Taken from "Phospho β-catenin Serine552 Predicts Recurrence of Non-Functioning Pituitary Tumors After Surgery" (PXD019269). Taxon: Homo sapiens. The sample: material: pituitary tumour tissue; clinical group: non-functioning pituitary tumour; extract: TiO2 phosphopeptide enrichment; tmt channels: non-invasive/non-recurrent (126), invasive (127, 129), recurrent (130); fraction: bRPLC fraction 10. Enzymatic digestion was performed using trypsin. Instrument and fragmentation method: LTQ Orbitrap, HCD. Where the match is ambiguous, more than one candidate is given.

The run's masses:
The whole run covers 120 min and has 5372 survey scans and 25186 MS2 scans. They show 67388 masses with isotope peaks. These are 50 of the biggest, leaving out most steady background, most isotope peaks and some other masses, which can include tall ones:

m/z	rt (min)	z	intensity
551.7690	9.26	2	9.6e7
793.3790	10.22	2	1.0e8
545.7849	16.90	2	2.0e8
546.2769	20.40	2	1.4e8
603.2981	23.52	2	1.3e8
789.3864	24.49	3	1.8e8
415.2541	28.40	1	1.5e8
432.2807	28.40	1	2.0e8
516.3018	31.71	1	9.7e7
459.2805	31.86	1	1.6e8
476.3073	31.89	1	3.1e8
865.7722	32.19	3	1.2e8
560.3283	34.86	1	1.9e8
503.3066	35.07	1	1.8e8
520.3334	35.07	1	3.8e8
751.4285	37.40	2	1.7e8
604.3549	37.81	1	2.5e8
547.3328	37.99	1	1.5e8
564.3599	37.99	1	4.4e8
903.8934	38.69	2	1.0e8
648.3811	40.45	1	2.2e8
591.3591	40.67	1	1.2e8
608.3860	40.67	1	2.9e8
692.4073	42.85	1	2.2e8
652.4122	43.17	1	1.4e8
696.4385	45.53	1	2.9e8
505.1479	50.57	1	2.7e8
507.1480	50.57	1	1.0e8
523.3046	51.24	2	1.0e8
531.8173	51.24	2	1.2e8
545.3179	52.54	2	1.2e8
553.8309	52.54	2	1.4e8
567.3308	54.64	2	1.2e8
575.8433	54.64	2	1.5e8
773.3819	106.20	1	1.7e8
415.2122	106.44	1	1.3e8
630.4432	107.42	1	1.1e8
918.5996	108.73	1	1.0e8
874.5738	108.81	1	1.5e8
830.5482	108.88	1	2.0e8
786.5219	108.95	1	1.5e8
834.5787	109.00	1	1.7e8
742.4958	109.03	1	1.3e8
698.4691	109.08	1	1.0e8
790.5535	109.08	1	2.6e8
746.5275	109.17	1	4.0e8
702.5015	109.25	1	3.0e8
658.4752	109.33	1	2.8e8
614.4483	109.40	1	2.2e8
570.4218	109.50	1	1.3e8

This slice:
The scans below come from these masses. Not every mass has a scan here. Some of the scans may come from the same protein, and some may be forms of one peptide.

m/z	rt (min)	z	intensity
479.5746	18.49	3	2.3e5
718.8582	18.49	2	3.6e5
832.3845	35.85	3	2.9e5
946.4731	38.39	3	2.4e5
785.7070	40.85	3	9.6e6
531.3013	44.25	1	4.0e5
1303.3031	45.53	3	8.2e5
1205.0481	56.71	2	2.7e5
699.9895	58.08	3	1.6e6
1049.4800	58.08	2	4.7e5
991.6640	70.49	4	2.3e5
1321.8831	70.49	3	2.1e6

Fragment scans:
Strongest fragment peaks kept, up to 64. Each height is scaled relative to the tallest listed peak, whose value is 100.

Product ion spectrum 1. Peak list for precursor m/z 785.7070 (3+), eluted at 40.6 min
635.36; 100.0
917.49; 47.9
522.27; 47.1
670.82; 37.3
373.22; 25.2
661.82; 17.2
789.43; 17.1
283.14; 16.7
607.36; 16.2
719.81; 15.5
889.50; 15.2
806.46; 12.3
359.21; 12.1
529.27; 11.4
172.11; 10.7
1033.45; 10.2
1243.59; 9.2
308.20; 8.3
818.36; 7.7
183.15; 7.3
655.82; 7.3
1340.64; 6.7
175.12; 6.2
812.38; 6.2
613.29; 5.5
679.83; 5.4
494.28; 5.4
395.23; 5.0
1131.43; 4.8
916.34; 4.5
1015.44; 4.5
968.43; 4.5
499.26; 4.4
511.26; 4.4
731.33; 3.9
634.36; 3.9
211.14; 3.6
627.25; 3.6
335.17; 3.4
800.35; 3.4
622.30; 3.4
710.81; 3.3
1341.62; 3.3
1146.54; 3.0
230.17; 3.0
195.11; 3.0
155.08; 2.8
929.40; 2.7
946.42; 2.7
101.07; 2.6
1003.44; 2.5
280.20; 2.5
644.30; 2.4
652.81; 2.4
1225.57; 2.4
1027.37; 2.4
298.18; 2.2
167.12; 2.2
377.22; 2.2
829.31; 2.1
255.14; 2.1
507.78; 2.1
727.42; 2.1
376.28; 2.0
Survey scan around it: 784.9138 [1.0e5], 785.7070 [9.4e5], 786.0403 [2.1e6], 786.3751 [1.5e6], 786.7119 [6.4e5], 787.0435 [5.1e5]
Likeliest peptide: (+229.16)-EYIPGQPPLSQSSDSS(+79.97)PTR
Confidence in the match: 80%
Not ruled out: (+229.16)-EYIPGQPPLSQSSDS(+79.97)SPTR - 20%
Protein: Bifunctional glutamate/proline--tRNA ligase (EPRS1, P07814)
Matched peaks under the best match:
635.36; 100.0 = b3
917.49; 47.9 = b6
522.27; 47.1 = b2
670.82; 37.3 = y13-98^2+
373.22; 25.2 = y3
661.82; 17.2 = n/a
789.43; 17.1 = b5
283.14; 16.7 = int PGQ
607.36; 16.2 = a3
719.81; 15.5 = y13^2+
889.50; 15.2 = a6
806.46; 12.3 = n/a
359.21; 12.1 = b1
529.27; 11.4 = y5-98
172.11; 10.7 = n/a
1033.45; 10.2 = y10-98
1243.59; 9.2 = y12-98
308.20; 8.3 = int PPL
818.36; 7.7 = y8-98
183.15; 7.3 = int IP-28
655.82; 7.3 = n/a
1340.64; 6.7 = y13-98
175.12; 6.2 = y1
812.38; 6.2 = n/a
613.29; 5.5 = n/a
679.83; 5.4 = n/a
494.28; 5.4 = a2
395.23; 5.0 = int PPLS
1131.43; 4.8 = y10
916.34; 4.5 = y8
1015.44; 4.5 = n/a
968.43; 4.5 = n/a
499.26; 4.4 = n/a
511.26; 4.4 = n/a
731.33; 3.9 = y7-98
634.36; 3.9 = n/a
211.14; 3.6 = int IP
627.25; 3.6 = y5
335.17; 3.4 = n/a
800.35; 3.4 = n/a
622.30; 3.4 = y12-98^2+
710.81; 3.3 = y13-18^2+
1341.62; 3.3 = n/a
1146.54; 3.0 = y11-98
230.17; 3.0 = intact tag
195.11; 3.0 = int PP
155.08; 2.8 = int PG
929.40; 2.7 = n/a
946.42; 2.7 = y9-98
101.07; 2.6 = Imm-Q
1003.44; 2.5 = n/a
280.20; 2.5 = n/a
644.30; 2.4 = y6-98
652.81; 2.4 = n/a
1225.57; 2.4 = n/a
1027.37; 2.4 = y9-17
298.18; 2.2 = int PLS
167.12; 2.2 = int PP-28
377.22; 2.2 = n/a
829.31; 2.1 = y7
255.14; 2.1 = n/a
507.78; 2.1 = n/a
727.42; 2.1 = n/a
376.28; 2.0 = n/a

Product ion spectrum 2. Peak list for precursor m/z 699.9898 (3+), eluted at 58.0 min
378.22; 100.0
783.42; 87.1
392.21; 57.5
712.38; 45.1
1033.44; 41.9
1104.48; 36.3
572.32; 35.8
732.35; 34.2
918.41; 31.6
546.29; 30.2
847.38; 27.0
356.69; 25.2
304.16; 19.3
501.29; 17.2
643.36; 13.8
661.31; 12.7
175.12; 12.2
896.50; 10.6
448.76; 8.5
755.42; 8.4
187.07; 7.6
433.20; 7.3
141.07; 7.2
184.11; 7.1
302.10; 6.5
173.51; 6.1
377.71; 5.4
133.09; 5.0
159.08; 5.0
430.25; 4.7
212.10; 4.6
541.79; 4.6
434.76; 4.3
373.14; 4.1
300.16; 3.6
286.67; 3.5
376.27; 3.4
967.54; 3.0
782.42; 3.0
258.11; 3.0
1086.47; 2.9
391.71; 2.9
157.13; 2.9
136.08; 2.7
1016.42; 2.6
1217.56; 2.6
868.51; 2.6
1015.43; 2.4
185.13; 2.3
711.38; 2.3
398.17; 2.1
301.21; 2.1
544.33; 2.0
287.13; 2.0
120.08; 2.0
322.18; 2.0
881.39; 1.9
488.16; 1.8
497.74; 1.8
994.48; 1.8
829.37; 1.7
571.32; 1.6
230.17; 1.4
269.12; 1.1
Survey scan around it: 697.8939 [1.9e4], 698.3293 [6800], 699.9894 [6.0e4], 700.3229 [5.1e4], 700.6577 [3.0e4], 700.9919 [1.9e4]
Likeliest peptide: (+229.16)-AEAAAS(+79.97)ALADADADLEER
Confidence in the match: 99%
Protein: Charged multivesicular body protein 2a (CHMP2A, O43633)
Matched peaks:
378.22; 100.0 = n/a
783.42; 87.1 = b7-98
392.21; 57.5 = n/a
712.38; 45.1 = b6-98
1033.44; 41.9 = y9
1104.48; 36.3 = y10
572.32; 35.8 = b4
732.35; 34.2 = y6
918.41; 31.6 = y8
546.29; 30.2 = y4
847.38; 27.0 = y7
356.69; 25.2 = n/a
304.16; 19.3 = y2
501.29; 17.2 = b3
643.36; 13.8 = b5
661.31; 12.7 = y5
175.12; 12.2 = y1
896.50; 10.6 = b8-98
448.76; 8.5 = n/a
755.42; 8.4 = n/a
187.07; 7.6 = int AD
433.20; 7.3 = y3
141.07; 7.2 = n/a
184.11; 7.1 = n/a
302.10; 6.5 = int DAD
173.51; 6.1 = n/a
377.71; 5.4 = n/a
133.09; 5.0 = n/a
159.08; 5.0 = int AD-28
430.25; 4.7 = b2
212.10; 4.6 = n/a
541.79; 4.6 = n/a
434.76; 4.3 = n/a
373.14; 4.1 = int ADAD
300.16; 3.6 = int LAD
286.67; 3.5 = n/a
376.27; 3.4 = n/a
967.54; 3.0 = b9-98
782.42; 3.0 = n/a
258.11; 3.0 = int ADA
1086.47; 2.9 = y10-18
391.71; 2.9 = n/a
157.13; 2.9 = int AL-28
136.08; 2.7 = n/a
1016.42; 2.6 = y9-17
1217.56; 2.6 = y11
868.51; 2.6 = n/a
1015.43; 2.4 = y9-18
185.13; 2.3 = int AL
711.38; 2.3 = n/a
398.17; 2.1 = n/a
301.21; 2.1 = b1
544.33; 2.0 = a4
287.13; 2.0 = y2-17
120.08; 2.0 = n/a
322.18; 2.0 = n/a
881.39; 1.9 = b7
488.16; 1.8 = n/a
497.74; 1.8 = n/a
994.48; 1.8 = b8
829.37; 1.7 = y7-18
571.32; 1.6 = n/a
230.17; 1.4 = intact tag
269.12; 1.1 = n/a

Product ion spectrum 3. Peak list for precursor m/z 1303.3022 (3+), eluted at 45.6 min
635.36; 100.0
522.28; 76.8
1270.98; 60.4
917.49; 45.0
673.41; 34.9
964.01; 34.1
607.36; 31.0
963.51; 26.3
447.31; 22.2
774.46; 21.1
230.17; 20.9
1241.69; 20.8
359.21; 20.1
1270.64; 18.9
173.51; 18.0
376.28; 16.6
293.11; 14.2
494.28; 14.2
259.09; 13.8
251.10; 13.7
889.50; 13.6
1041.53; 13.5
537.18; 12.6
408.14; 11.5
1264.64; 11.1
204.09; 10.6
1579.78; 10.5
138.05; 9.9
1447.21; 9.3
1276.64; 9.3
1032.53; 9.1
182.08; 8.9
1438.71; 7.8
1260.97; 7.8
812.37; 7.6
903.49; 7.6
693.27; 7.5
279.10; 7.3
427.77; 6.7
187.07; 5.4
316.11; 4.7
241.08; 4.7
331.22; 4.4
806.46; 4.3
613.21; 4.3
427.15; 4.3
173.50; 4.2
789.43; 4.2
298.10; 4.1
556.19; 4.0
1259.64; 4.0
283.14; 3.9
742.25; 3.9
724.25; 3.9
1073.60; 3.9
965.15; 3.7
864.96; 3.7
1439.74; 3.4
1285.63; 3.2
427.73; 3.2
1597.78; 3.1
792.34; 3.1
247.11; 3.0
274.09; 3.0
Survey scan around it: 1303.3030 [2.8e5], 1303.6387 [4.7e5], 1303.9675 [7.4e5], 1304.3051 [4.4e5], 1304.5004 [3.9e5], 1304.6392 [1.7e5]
Likeliest peptide: (+229.16)-EYIPGQPPLSQSSDSS(+79.97)PTRNSEPAGLETPEAK(+229.16)
Confidence in the match: 75%
Not ruled out: (+229.16)-EYIPGQPPLSQSSDS(+79.97)SPTRNSEPAGLETPEAK(+229.16) - 10%
Protein: Bifunctional glutamate/proline--tRNA ligase (EPRS1, P07814)
Matched peaks under the best match:
635.36; 100.0 = b3
522.28; 76.8 = b2
1270.98; 60.4 = p-98^3+ iso1
917.49; 45.0 = b6
673.41; 34.9 = y4
964.01; 34.1 = y16^2+ iso1
607.36; 31.0 = a3
963.51; 26.3 = y16^2+
447.31; 22.2 = y2
774.46; 21.1 = y5
230.17; 20.9 = intact tag
1241.69; 20.8 = y10
359.21; 20.1 = b1
1270.64; 18.9 = p-98^3+
173.51; 18.0 = n/a
376.28; 16.6 = y1
293.11; 14.2 = n/a
494.28; 14.2 = a2
259.09; 13.8 = n/a
251.10; 13.7 = n/a
889.50; 13.6 = a6
1041.53; 13.5 = y18-98^2+
537.18; 12.6 = n/a
408.14; 11.5 = n/a
1264.64; 11.1 = n/a
204.09; 10.6 = n/a
1579.78; 10.5 = n/a
138.05; 9.9 = n/a
1447.21; 9.3 = y26-98^2+
1276.64; 9.3 = n/a
1032.53; 9.1 = n/a
182.08; 8.9 = n/a
1438.71; 7.8 = n/a
1260.97; 7.8 = n/a
812.37; 7.6 = n/a
903.49; 7.6 = y6
693.27; 7.5 = n/a
279.10; 7.3 = n/a
427.77; 6.7 = n/a
187.07; 5.4 = n/a
316.11; 4.7 = n/a
241.08; 4.7 = n/a
331.22; 4.4 = a1
806.46; 4.3 = n/a
613.21; 4.3 = n/a
427.15; 4.3 = n/a
173.50; 4.2 = n/a
789.43; 4.2 = b5
298.10; 4.1 = n/a
556.19; 4.0 = n/a
1259.64; 4.0 = n/a
283.14; 3.9 = int PGQ
742.25; 3.9 = n/a
724.25; 3.9 = n/a
1073.60; 3.9 = y8
965.15; 3.7 = n/a
864.96; 3.7 = n/a
1439.74; 3.4 = n/a
1285.63; 3.2 = n/a
427.73; 3.2 = n/a
1597.78; 3.1 = n/a
792.34; 3.1 = n/a
247.11; 3.0 = n/a
274.09; 3.0 = n/a

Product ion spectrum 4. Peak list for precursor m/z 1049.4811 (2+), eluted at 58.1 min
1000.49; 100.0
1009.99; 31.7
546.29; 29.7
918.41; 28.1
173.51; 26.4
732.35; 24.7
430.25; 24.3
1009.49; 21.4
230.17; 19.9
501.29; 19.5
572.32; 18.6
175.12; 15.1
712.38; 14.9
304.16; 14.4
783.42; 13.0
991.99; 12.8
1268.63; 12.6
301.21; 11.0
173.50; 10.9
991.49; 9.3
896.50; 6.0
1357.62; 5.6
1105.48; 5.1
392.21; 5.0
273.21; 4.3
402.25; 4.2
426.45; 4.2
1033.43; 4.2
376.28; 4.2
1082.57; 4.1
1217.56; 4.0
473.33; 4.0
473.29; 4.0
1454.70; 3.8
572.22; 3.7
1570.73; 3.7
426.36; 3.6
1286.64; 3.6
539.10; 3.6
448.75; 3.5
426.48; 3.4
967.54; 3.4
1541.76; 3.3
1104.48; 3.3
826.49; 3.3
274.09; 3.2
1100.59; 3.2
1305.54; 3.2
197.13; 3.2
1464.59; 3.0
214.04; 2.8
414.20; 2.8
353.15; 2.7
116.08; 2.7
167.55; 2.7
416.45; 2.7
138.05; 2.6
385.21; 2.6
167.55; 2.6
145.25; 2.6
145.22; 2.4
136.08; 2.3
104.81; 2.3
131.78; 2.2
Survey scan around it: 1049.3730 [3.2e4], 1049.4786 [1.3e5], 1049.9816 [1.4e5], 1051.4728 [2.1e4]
The same neutral mass as scan 2, in a different charge state and at about the same time. Recurring here: that scan's y1, y2, y4, y6, y8, y9, y10 and y11.
Likeliest peptide: (+229.16)-AEAAAS(+79.97)ALADADADLEER
Confidence in the match: 99%
Protein: Charged multivesicular body protein 2a (CHMP2A, O43633)
Matched peaks:
1000.49; 100.0 = p-98^2+
1009.99; 31.7 = n/a
546.29; 29.7 = y4
918.41; 28.1 = y8
173.51; 26.4 = n/a
732.35; 24.7 = y6
430.25; 24.3 = b2
1009.49; 21.4 = n/a
230.17; 19.9 = intact tag
501.29; 19.5 = b3
572.32; 18.6 = b4
175.12; 15.1 = y1
712.38; 14.9 = b6-98
304.16; 14.4 = y2
783.42; 13.0 = b7-98
991.99; 12.8 = n/a
1268.63; 12.6 = b12-98
301.21; 11.0 = b1
173.50; 10.9 = n/a
991.49; 9.3 = n/a
896.50; 6.0 = b8-98
1357.62; 5.6 = y13-98
1105.48; 5.1 = n/a
392.21; 5.0 = n/a
273.21; 4.3 = a1
402.25; 4.2 = a2
426.45; 4.2 = n/a
1033.43; 4.2 = y9
376.28; 4.2 = n/a
1082.57; 4.1 = b10-98
1217.56; 4.0 = y11
473.33; 4.0 = n/a
473.29; 4.0 = a3
1454.70; 3.8 = b14-98
572.22; 3.7 = n/a
1570.73; 3.7 = y16-98
426.36; 3.6 = n/a
1286.64; 3.6 = n/a
539.10; 3.6 = n/a
448.75; 3.5 = n/a
426.48; 3.4 = n/a
967.54; 3.4 = b9-98
1541.76; 3.3 = n/a
1104.48; 3.3 = y10
826.49; 3.3 = n/a
274.09; 3.2 = n/a
1100.59; 3.2 = n/a
1305.54; 3.2 = n/a
197.13; 3.2 = n/a
1464.59; 3.0 = n/a
214.04; 2.8 = n/a
414.20; 2.8 = n/a
353.15; 2.7 = n/a
116.08; 2.7 = n/a
167.55; 2.7 = n/a
416.45; 2.7 = n/a
138.05; 2.6 = n/a
385.21; 2.6 = n/a
167.55; 2.6 = n/a
145.25; 2.6 = n/a
145.22; 2.4 = n/a
136.08; 2.3 = n/a
104.81; 2.3 = n/a
131.78; 2.2 = n/a

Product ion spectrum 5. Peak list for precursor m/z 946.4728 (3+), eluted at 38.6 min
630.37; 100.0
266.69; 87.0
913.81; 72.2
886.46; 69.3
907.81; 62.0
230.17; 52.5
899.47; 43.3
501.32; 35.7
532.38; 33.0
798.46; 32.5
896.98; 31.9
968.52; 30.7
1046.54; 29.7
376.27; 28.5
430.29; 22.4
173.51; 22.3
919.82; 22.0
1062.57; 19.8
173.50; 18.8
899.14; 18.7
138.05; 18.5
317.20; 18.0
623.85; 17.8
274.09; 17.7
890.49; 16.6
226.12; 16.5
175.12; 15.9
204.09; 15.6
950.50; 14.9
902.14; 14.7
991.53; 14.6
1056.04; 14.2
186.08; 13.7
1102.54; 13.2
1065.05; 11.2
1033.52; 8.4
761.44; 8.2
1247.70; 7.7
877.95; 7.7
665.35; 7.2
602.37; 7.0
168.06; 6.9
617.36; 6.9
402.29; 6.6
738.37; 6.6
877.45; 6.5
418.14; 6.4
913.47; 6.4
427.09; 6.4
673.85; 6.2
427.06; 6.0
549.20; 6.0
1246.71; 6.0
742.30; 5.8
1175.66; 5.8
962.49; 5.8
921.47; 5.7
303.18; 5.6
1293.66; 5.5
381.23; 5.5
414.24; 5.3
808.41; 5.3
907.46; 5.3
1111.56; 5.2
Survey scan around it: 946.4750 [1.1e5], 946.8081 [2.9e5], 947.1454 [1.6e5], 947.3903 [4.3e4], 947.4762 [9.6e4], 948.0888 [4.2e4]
Likeliest peptide: (+229.16)-SLAEPATS(+79.97)PGGNAEALATEGGDK(+229.16)R
Confidence in the match: 85%
Not ruled out: (+229.16)-SLAEPAT(+79.97)SPGGNAEALATEGGDK(+229.16)R - 10%
Protein: Zinc finger and BTB domain-containing protein 17 (ZBTB17, Q13105)
Matched peaks under the best match:
630.37; 100.0 = b4
266.69; 87.0 = y2^2+
913.81; 72.2 = p-98^3+
886.46; 69.3 = y16^2+
907.81; 62.0 = n/a
230.17; 52.5 = intact tag
899.47; 43.3 = n/a
501.32; 35.7 = b3
532.38; 33.0 = y2
798.46; 32.5 = b6
896.98; 31.9 = n/a
968.52; 30.7 = b8-98
1046.54; 29.7 = n/a
376.27; 28.5 = n/a
430.29; 22.4 = b2
173.51; 22.3 = n/a
919.82; 22.0 = n/a
1062.57; 19.8 = y8
173.50; 18.8 = n/a
899.14; 18.7 = n/a
138.05; 18.5 = n/a
317.20; 18.0 = b1
623.85; 17.8 = y10^2+
274.09; 17.7 = n/a
890.49; 16.6 = y6
226.12; 16.5 = n/a
175.12; 15.9 = y1
204.09; 15.6 = n/a
950.50; 14.9 = n/a
902.14; 14.7 = n/a
991.53; 14.6 = y7
1056.04; 14.2 = n/a
186.08; 13.7 = n/a
1102.54; 13.2 = n/a
1065.05; 11.2 = n/a
1033.52; 8.4 = n/a
761.44; 8.2 = y5
1247.70; 7.7 = n/a
877.95; 7.7 = y16-17^2+
665.35; 7.2 = n/a
602.37; 7.0 = a4
168.06; 6.9 = n/a
617.36; 6.9 = n/a
402.29; 6.6 = a2
738.37; 6.6 = n/a
877.45; 6.5 = y16-18^2+
418.14; 6.4 = n/a
913.47; 6.4 = n/a
427.09; 6.4 = n/a
673.85; 6.2 = n/a
427.06; 6.0 = n/a
549.20; 6.0 = n/a
1246.71; 6.0 = n/a
742.30; 5.8 = n/a
1175.66; 5.8 = y9
962.49; 5.8 = n/a
921.47; 5.7 = n/a
303.18; 5.6 = n/a
1293.66; 5.5 = b12-98
381.23; 5.5 = y5^2+
414.24; 5.3 = n/a
808.41; 5.3 = n/a
907.46; 5.3 = n/a
1111.56; 5.2 = n/a

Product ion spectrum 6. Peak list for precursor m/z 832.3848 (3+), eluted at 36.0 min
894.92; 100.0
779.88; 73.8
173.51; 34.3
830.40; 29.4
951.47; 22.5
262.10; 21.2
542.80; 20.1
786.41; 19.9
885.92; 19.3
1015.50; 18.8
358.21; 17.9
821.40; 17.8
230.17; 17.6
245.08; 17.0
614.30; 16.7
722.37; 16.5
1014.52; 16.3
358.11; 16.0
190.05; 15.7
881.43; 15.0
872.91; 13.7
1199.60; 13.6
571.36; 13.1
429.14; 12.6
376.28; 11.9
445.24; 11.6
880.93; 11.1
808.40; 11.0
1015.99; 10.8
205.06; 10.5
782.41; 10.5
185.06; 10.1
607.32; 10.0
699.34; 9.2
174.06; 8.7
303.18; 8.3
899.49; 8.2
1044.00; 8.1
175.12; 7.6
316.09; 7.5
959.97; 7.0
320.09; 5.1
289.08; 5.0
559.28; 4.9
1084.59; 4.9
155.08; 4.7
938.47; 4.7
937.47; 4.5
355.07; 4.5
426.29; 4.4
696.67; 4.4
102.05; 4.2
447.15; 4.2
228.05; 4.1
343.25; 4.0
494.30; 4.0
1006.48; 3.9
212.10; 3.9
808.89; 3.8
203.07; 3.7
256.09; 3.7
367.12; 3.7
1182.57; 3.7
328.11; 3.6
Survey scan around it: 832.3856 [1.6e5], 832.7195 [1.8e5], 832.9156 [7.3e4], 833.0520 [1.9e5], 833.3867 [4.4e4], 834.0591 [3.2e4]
Likeliest peptide: (+229.16)-LLDRNQDETEDTELQGM(+15.99)NE
Confidence in the match: 99%
Protein: Chromodomain-helicase-DNA-binding protein 4 (CHD4, Q14839)
Matched peaks:
894.92; 100.0 = b13^2+
779.88; 73.8 = b11^2+
173.51; 34.3 = n/a
830.40; 29.4 = b12^2+
951.47; 22.5 = b14^2+
262.10; 21.2 = y2
542.80; 20.1 = b7^2+
786.41; 19.9 = n/a
885.92; 19.3 = b13-18^2+
1015.50; 18.8 = b15^2+
358.21; 17.9 = n/a
821.40; 17.8 = b12-18^2+
230.17; 17.6 = intact tag
245.08; 17.0 = y2-17
614.30; 16.7 = n/a
722.37; 16.5 = b10^2+
1014.52; 16.3 = n/a
358.11; 16.0 = n/a
190.05; 15.7 = n/a
881.43; 15.0 = n/a
872.91; 13.7 = n/a
1199.60; 13.6 = n/a
571.36; 13.1 = b3
429.14; 12.6 = n/a
376.28; 11.9 = n/a
445.24; 11.6 = n/a
880.93; 11.1 = n/a
808.40; 11.0 = n/a
1015.99; 10.8 = n/a
205.06; 10.5 = int GM(+15.99)
782.41; 10.5 = n/a
185.06; 10.1 = n/a
607.32; 10.0 = b8^2+
699.34; 9.2 = n/a
174.06; 8.7 = n/a
303.18; 8.3 = n/a
899.49; 8.2 = n/a
1044.00; 8.1 = b16^2+
175.12; 7.6 = n/a
316.09; 7.5 = n/a
959.97; 7.0 = n/a
320.09; 5.1 = n/a
289.08; 5.0 = n/a
559.28; 4.9 = n/a
1084.59; 4.9 = b7
155.08; 4.7 = n/a
938.47; 4.7 = n/a
937.47; 4.5 = n/a
355.07; 4.5 = n/a
426.29; 4.4 = n/a
696.67; 4.4 = n/a
102.05; 4.2 = Imm-E
447.15; 4.2 = n/a
228.05; 4.1 = n/a
343.25; 4.0 = b1
494.30; 4.0 = n/a
1006.48; 3.9 = n/a
212.10; 3.9 = n/a
808.89; 3.8 = n/a
203.07; 3.7 = n/a
256.09; 3.7 = n/a
367.12; 3.7 = n/a
1182.57; 3.7 = n/a
328.11; 3.6 = n/a

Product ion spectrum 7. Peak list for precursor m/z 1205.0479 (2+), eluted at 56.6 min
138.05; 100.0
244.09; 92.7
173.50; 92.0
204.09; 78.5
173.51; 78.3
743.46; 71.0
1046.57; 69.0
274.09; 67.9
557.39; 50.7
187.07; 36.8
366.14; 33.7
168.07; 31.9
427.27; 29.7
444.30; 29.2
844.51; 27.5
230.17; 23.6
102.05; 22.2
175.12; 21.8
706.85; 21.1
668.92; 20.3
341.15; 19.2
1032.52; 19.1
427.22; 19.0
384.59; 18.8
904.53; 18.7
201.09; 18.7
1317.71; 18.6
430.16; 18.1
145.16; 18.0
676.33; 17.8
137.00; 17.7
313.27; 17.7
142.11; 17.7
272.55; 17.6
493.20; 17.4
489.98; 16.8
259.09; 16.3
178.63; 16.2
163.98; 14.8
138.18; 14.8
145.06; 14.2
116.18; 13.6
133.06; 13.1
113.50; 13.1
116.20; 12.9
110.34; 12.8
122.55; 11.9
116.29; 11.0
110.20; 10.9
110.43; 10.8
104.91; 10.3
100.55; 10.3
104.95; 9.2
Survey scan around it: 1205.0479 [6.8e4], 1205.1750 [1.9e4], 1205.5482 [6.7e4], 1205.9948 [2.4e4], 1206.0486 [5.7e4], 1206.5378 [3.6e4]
Likeliest peptide: (+229.16)-LTLWTSDTQGDEAEAGEGGEN
Confidence in the match: 85%
Protein: 14-3-3 protein zeta/delta (YWHAZ, P63104)
Matched peaks:
138.05; 100.0 = n/a
244.09; 92.7 = y2-18
173.50; 92.0 = n/a
204.09; 78.5 = n/a
173.51; 78.3 = n/a
743.46; 71.0 = b4
1046.57; 69.0 = b7
274.09; 67.9 = n/a
557.39; 50.7 = b3
187.07; 36.8 = n/a
366.14; 33.7 = n/a
168.07; 31.9 = n/a
427.27; 29.7 = n/a
444.30; 29.2 = b2
844.51; 27.5 = b5
230.17; 23.6 = intact tag
102.05; 22.2 = Imm-E
175.12; 21.8 = n/a
706.85; 21.1 = n/a
668.92; 20.3 = n/a
341.15; 19.2 = n/a
1032.52; 19.1 = n/a
427.22; 19.0 = n/a
384.59; 18.8 = n/a
904.53; 18.7 = n/a
201.09; 18.7 = n/a
1317.71; 18.6 = n/a
430.16; 18.1 = int QGDE
145.16; 18.0 = n/a
676.33; 17.8 = n/a
137.00; 17.7 = n/a
313.27; 17.7 = n/a
142.11; 17.7 = n/a
272.55; 17.6 = n/a
493.20; 17.4 = n/a
489.98; 16.8 = n/a
259.09; 16.3 = n/a
178.63; 16.2 = n/a
163.98; 14.8 = n/a
138.18; 14.8 = n/a
145.06; 14.2 = n/a
116.18; 13.6 = n/a
133.06; 13.1 = y1
113.50; 13.1 = n/a
116.20; 12.9 = n/a
110.34; 12.8 = n/a
122.55; 11.9 = n/a
116.29; 11.0 = n/a
110.20; 10.9 = n/a
110.43; 10.8 = n/a
104.91; 10.3 = n/a
100.55; 10.3 = n/a
104.95; 9.2 = n/a

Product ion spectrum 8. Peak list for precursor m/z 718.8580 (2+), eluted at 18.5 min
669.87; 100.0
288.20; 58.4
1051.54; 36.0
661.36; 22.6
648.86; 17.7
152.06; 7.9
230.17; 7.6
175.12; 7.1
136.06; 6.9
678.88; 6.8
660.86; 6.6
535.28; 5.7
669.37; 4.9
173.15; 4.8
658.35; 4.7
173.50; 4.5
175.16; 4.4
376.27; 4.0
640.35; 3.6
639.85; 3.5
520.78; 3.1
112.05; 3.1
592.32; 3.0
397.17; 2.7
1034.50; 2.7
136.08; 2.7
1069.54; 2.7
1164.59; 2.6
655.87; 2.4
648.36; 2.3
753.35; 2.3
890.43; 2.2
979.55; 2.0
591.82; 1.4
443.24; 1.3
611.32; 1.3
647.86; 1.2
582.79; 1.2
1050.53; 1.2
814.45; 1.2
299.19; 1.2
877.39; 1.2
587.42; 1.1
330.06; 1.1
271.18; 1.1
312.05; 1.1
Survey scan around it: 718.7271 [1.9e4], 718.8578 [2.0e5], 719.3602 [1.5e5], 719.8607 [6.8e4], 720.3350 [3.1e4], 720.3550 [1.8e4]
Likeliest peptide: (+229.16)-S(+79.97)PERPTGDLR
Confidence in the match: 99%
Protein: Zinc finger CCCH domain-containing protein 13 (ZC3H13, Q5T200)
Matched peaks:
669.87; 100.0 = p-98^2+
288.20; 58.4 = y2
1051.54; 36.0 = b8-98
661.36; 22.6 = n/a
648.86; 17.7 = n/a
152.06; 7.9 = n/a
230.17; 7.6 = intact tag
175.12; 7.1 = y1
136.06; 6.9 = n/a
678.88; 6.8 = n/a
660.86; 6.6 = n/a
535.28; 5.7 = n/a
669.37; 4.9 = n/a
173.15; 4.8 = n/a
658.35; 4.7 = y6
173.50; 4.5 = n/a
175.16; 4.4 = n/a
376.27; 4.0 = n/a
640.35; 3.6 = n/a
639.85; 3.5 = n/a
520.78; 3.1 = y9^2+
112.05; 3.1 = n/a
592.32; 3.0 = n/a
397.17; 2.7 = b1
1034.50; 2.7 = n/a
136.08; 2.7 = n/a
1069.54; 2.7 = n/a
1164.59; 2.6 = n/a
655.87; 2.4 = n/a
648.36; 2.3 = n/a
753.35; 2.3 = n/a
890.43; 2.2 = n/a
979.55; 2.0 = n/a
591.82; 1.4 = n/a
443.24; 1.3 = n/a
611.32; 1.3 = n/a
647.86; 1.2 = n/a
582.79; 1.2 = n/a
1050.53; 1.2 = n/a
814.45; 1.2 = y7
299.19; 1.2 = n/a
877.39; 1.2 = n/a
587.42; 1.1 = n/a
330.06; 1.1 = n/a
271.18; 1.1 = y2-17
312.05; 1.1 = n/a

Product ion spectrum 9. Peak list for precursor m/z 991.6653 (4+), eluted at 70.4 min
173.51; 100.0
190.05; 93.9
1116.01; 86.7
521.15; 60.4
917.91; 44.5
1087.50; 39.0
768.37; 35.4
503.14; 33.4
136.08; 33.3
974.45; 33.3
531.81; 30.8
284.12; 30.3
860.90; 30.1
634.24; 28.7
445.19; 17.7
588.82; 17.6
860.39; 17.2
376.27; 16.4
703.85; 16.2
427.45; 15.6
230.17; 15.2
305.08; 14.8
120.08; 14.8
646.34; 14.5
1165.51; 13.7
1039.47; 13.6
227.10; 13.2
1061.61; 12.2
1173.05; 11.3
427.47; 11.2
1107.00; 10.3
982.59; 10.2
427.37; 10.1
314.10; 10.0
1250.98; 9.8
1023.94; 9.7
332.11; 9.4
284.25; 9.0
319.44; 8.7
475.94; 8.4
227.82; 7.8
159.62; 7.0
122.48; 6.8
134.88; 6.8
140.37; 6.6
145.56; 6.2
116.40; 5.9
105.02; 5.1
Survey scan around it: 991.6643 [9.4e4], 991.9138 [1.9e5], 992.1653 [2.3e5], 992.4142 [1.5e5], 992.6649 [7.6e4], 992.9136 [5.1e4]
Likeliest peptide: (+42.01)-M(+15.99)DTDLYDEFGNYIGPELDS(+79.97)DEDDDELGRETK(+229.16)
Confidence in the match: 99%
Protein: 116 kDa U5 small nuclear ribonucleoprotein component (EFTUD2, Q15029)
Matched peaks:
173.51; 100.0 = n/a
190.05; 93.9 = b1
1116.01; 86.7 = y18-98^2+
521.15; 60.4 = b4
917.91; 44.5 = y14-98^2+
1087.50; 39.0 = y17-98^2+
768.37; 35.4 = y11^2+
503.14; 33.4 = b4-18
136.08; 33.3 = Imm-Y
974.45; 33.3 = y15-98^2+
531.81; 30.8 = n/a
284.12; 30.3 = int GPE
860.90; 30.1 = y13-98^2+ iso1
634.24; 28.7 = b5
445.19; 17.7 = int DTDL
588.82; 17.6 = y8^2+
860.39; 17.2 = y13-98^2+
376.27; 16.4 = y1
703.85; 16.2 = y10^2+
427.45; 15.6 = n/a
230.17; 15.2 = intact tag
305.08; 14.8 = b2
120.08; 14.8 = Imm-F
646.34; 14.5 = y9^2+
1165.51; 13.7 = n/a
1039.47; 13.6 = n/a
227.10; 13.2 = int PE
1061.61; 12.2 = y7
1173.05; 11.3 = n/a
427.47; 11.2 = n/a
1107.00; 10.3 = n/a
982.59; 10.2 = n/a
427.37; 10.1 = n/a
314.10; 10.0 = int DTD-18
1250.98; 9.8 = n/a
1023.94; 9.7 = n/a
332.11; 9.4 = int DTD
284.25; 9.0 = n/a
319.44; 8.7 = n/a
475.94; 8.4 = n/a
227.82; 7.8 = n/a
159.62; 7.0 = n/a
122.48; 6.8 = n/a
134.88; 6.8 = n/a
140.37; 6.6 = n/a
145.56; 6.2 = n/a
116.40; 5.9 = n/a
105.02; 5.1 = n/a

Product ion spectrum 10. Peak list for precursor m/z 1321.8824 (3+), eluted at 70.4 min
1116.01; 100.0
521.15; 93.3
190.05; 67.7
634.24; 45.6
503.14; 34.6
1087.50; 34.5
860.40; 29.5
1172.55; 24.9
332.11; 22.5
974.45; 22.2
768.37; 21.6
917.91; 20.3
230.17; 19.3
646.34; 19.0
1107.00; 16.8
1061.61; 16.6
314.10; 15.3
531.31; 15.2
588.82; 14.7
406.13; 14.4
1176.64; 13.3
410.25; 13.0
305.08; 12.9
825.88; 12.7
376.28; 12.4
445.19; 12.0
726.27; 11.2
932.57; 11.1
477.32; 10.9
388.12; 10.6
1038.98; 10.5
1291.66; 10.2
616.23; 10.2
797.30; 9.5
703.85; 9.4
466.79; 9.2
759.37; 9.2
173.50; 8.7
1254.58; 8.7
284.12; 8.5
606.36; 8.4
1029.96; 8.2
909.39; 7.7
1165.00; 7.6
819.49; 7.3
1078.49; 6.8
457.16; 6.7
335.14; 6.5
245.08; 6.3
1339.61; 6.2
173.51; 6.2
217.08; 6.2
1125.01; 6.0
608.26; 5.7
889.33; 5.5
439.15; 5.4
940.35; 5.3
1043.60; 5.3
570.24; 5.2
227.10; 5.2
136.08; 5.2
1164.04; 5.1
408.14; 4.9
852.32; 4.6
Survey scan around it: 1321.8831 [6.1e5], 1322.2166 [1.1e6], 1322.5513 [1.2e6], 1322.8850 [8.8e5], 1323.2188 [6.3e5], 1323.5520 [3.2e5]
Same neutral mass as scan 9, at another charge and at about the same time. Shared peaks include that scan's b4, b5, y1, y7, y8^2+, y9^2+, y10^2+ and y11^2+.
Likeliest peptide: (+42.01)-M(+15.99)DTDLYDEFGNYIGPELDS(+79.97)DEDDDELGRETK(+229.16)
Confidence in the match: 99%
Protein: 116 kDa U5 small nuclear ribonucleoprotein component (EFTUD2, Q15029)
Matched peaks:
1116.01; 100.0 = y18-98^2+
521.15; 93.3 = b4
190.05; 67.7 = b1
634.24; 45.6 = b5
503.14; 34.6 = b4-18
1087.50; 34.5 = y17-98^2+
860.40; 29.5 = y13-98^2+
1172.55; 24.9 = y19-98^2+
332.11; 22.5 = int DTD
974.45; 22.2 = y15-98^2+
768.37; 21.6 = y11^2+
917.91; 20.3 = y14-98^2+
230.17; 19.3 = intact tag
646.34; 19.0 = y9^2+
1107.00; 16.8 = n/a
1061.61; 16.6 = y7
314.10; 15.3 = int DTD-18
531.31; 15.2 = y7^2+
588.82; 14.7 = y8^2+
406.13; 14.4 = b3
1176.64; 13.3 = y8
410.25; 13.0 = y5^2+
305.08; 12.9 = b2
825.88; 12.7 = y12^2+
376.28; 12.4 = y1
445.19; 12.0 = int DTDL
726.27; 11.2 = n/a
932.57; 11.1 = y6
477.32; 10.9 = y2
388.12; 10.6 = b3-18
1038.98; 10.5 = y16-98^2+
1291.66; 10.2 = y9
616.23; 10.2 = b5-18
797.30; 9.5 = b6
703.85; 9.4 = y10^2+
466.79; 9.2 = y6^2+
759.37; 9.2 = y11-18^2+
173.50; 8.7 = n/a
1254.58; 8.7 = n/a
284.12; 8.5 = int GPE
606.36; 8.4 = y3
1029.96; 8.2 = n/a
909.39; 7.7 = y13^2+
1165.00; 7.6 = y18^2+
819.49; 7.3 = y5
1078.49; 6.8 = n/a
457.16; 6.7 = b4-64
335.14; 6.5 = int GNY
245.08; 6.3 = int DE
1339.61; 6.2 = y22-98^2+
173.51; 6.2 = n/a
217.08; 6.2 = int DT
1125.01; 6.0 = n/a
608.26; 5.7 = n/a
889.33; 5.5 = n/a
439.15; 5.4 = n/a
940.35; 5.3 = n/a
1043.60; 5.3 = y7-18
570.24; 5.2 = b5-64
227.10; 5.2 = int PE
136.08; 5.2 = Imm-Y
1164.04; 5.1 = n/a
408.14; 4.9 = int YDE
852.32; 4.6 = n/a

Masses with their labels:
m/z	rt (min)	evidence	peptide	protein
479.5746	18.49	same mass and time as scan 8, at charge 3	(+229.16)-S(+79.97)PERPTGDLR	ZC3H13
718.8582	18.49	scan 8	(+229.16)-S(+79.97)PERPTGDLR	ZC3H13
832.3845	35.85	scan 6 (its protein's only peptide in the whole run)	(+229.16)-LLDRNQDETEDTELQGM(+15.99)NE	CHD4 (rests on one peptide)
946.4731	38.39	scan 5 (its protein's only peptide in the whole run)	(+229.16)-SLAEPATS(+79.97)PGGNAEALATEGGDK(+229.16)R (site uncertain)	ZBTB17 (rests on one peptide)
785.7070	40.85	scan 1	(+229.16)-EYIPGQPPLSQSSDSS(+79.97)PTR (site uncertain)	EPRS1
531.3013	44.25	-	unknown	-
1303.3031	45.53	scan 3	(+229.16)-EYIPGQPPLSQSSDSS(+79.97)PTRNSEPAGLETPEAK(+229.16) (site uncertain)	EPRS1
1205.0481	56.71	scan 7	(+229.16)-LTLWTSDTQGDEAEAGEGGEN	YWHAZ
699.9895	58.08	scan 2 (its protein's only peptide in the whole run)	(+229.16)-AEAAAS(+79.97)ALADADADLEER	CHMP2A (rests on one peptide)
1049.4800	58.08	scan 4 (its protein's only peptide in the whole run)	(+229.16)-AEAAAS(+79.97)ALADADADLEER	CHMP2A (rests on one peptide)
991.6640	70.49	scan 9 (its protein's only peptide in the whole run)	(+42.01)-M(+15.99)DTDLYDEFGNYIGPELDS(+79.97)DEDDDELGRETK(+229.16)	EFTUD2 (rests on one peptide)
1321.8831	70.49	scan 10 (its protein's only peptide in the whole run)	(+42.01)-M(+15.99)DTDLYDEFGNYIGPELDS(+79.97)DEDDDELGRETK(+229.16)	EFTUD2 (rests on one peptide)

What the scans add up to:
- Scans 1 and 3: 2 peptides of Bifunctional glutamate/proline--tRNA ligase (EPRS1, P07814). These scans cover residues 871-902 of its 1512 residues.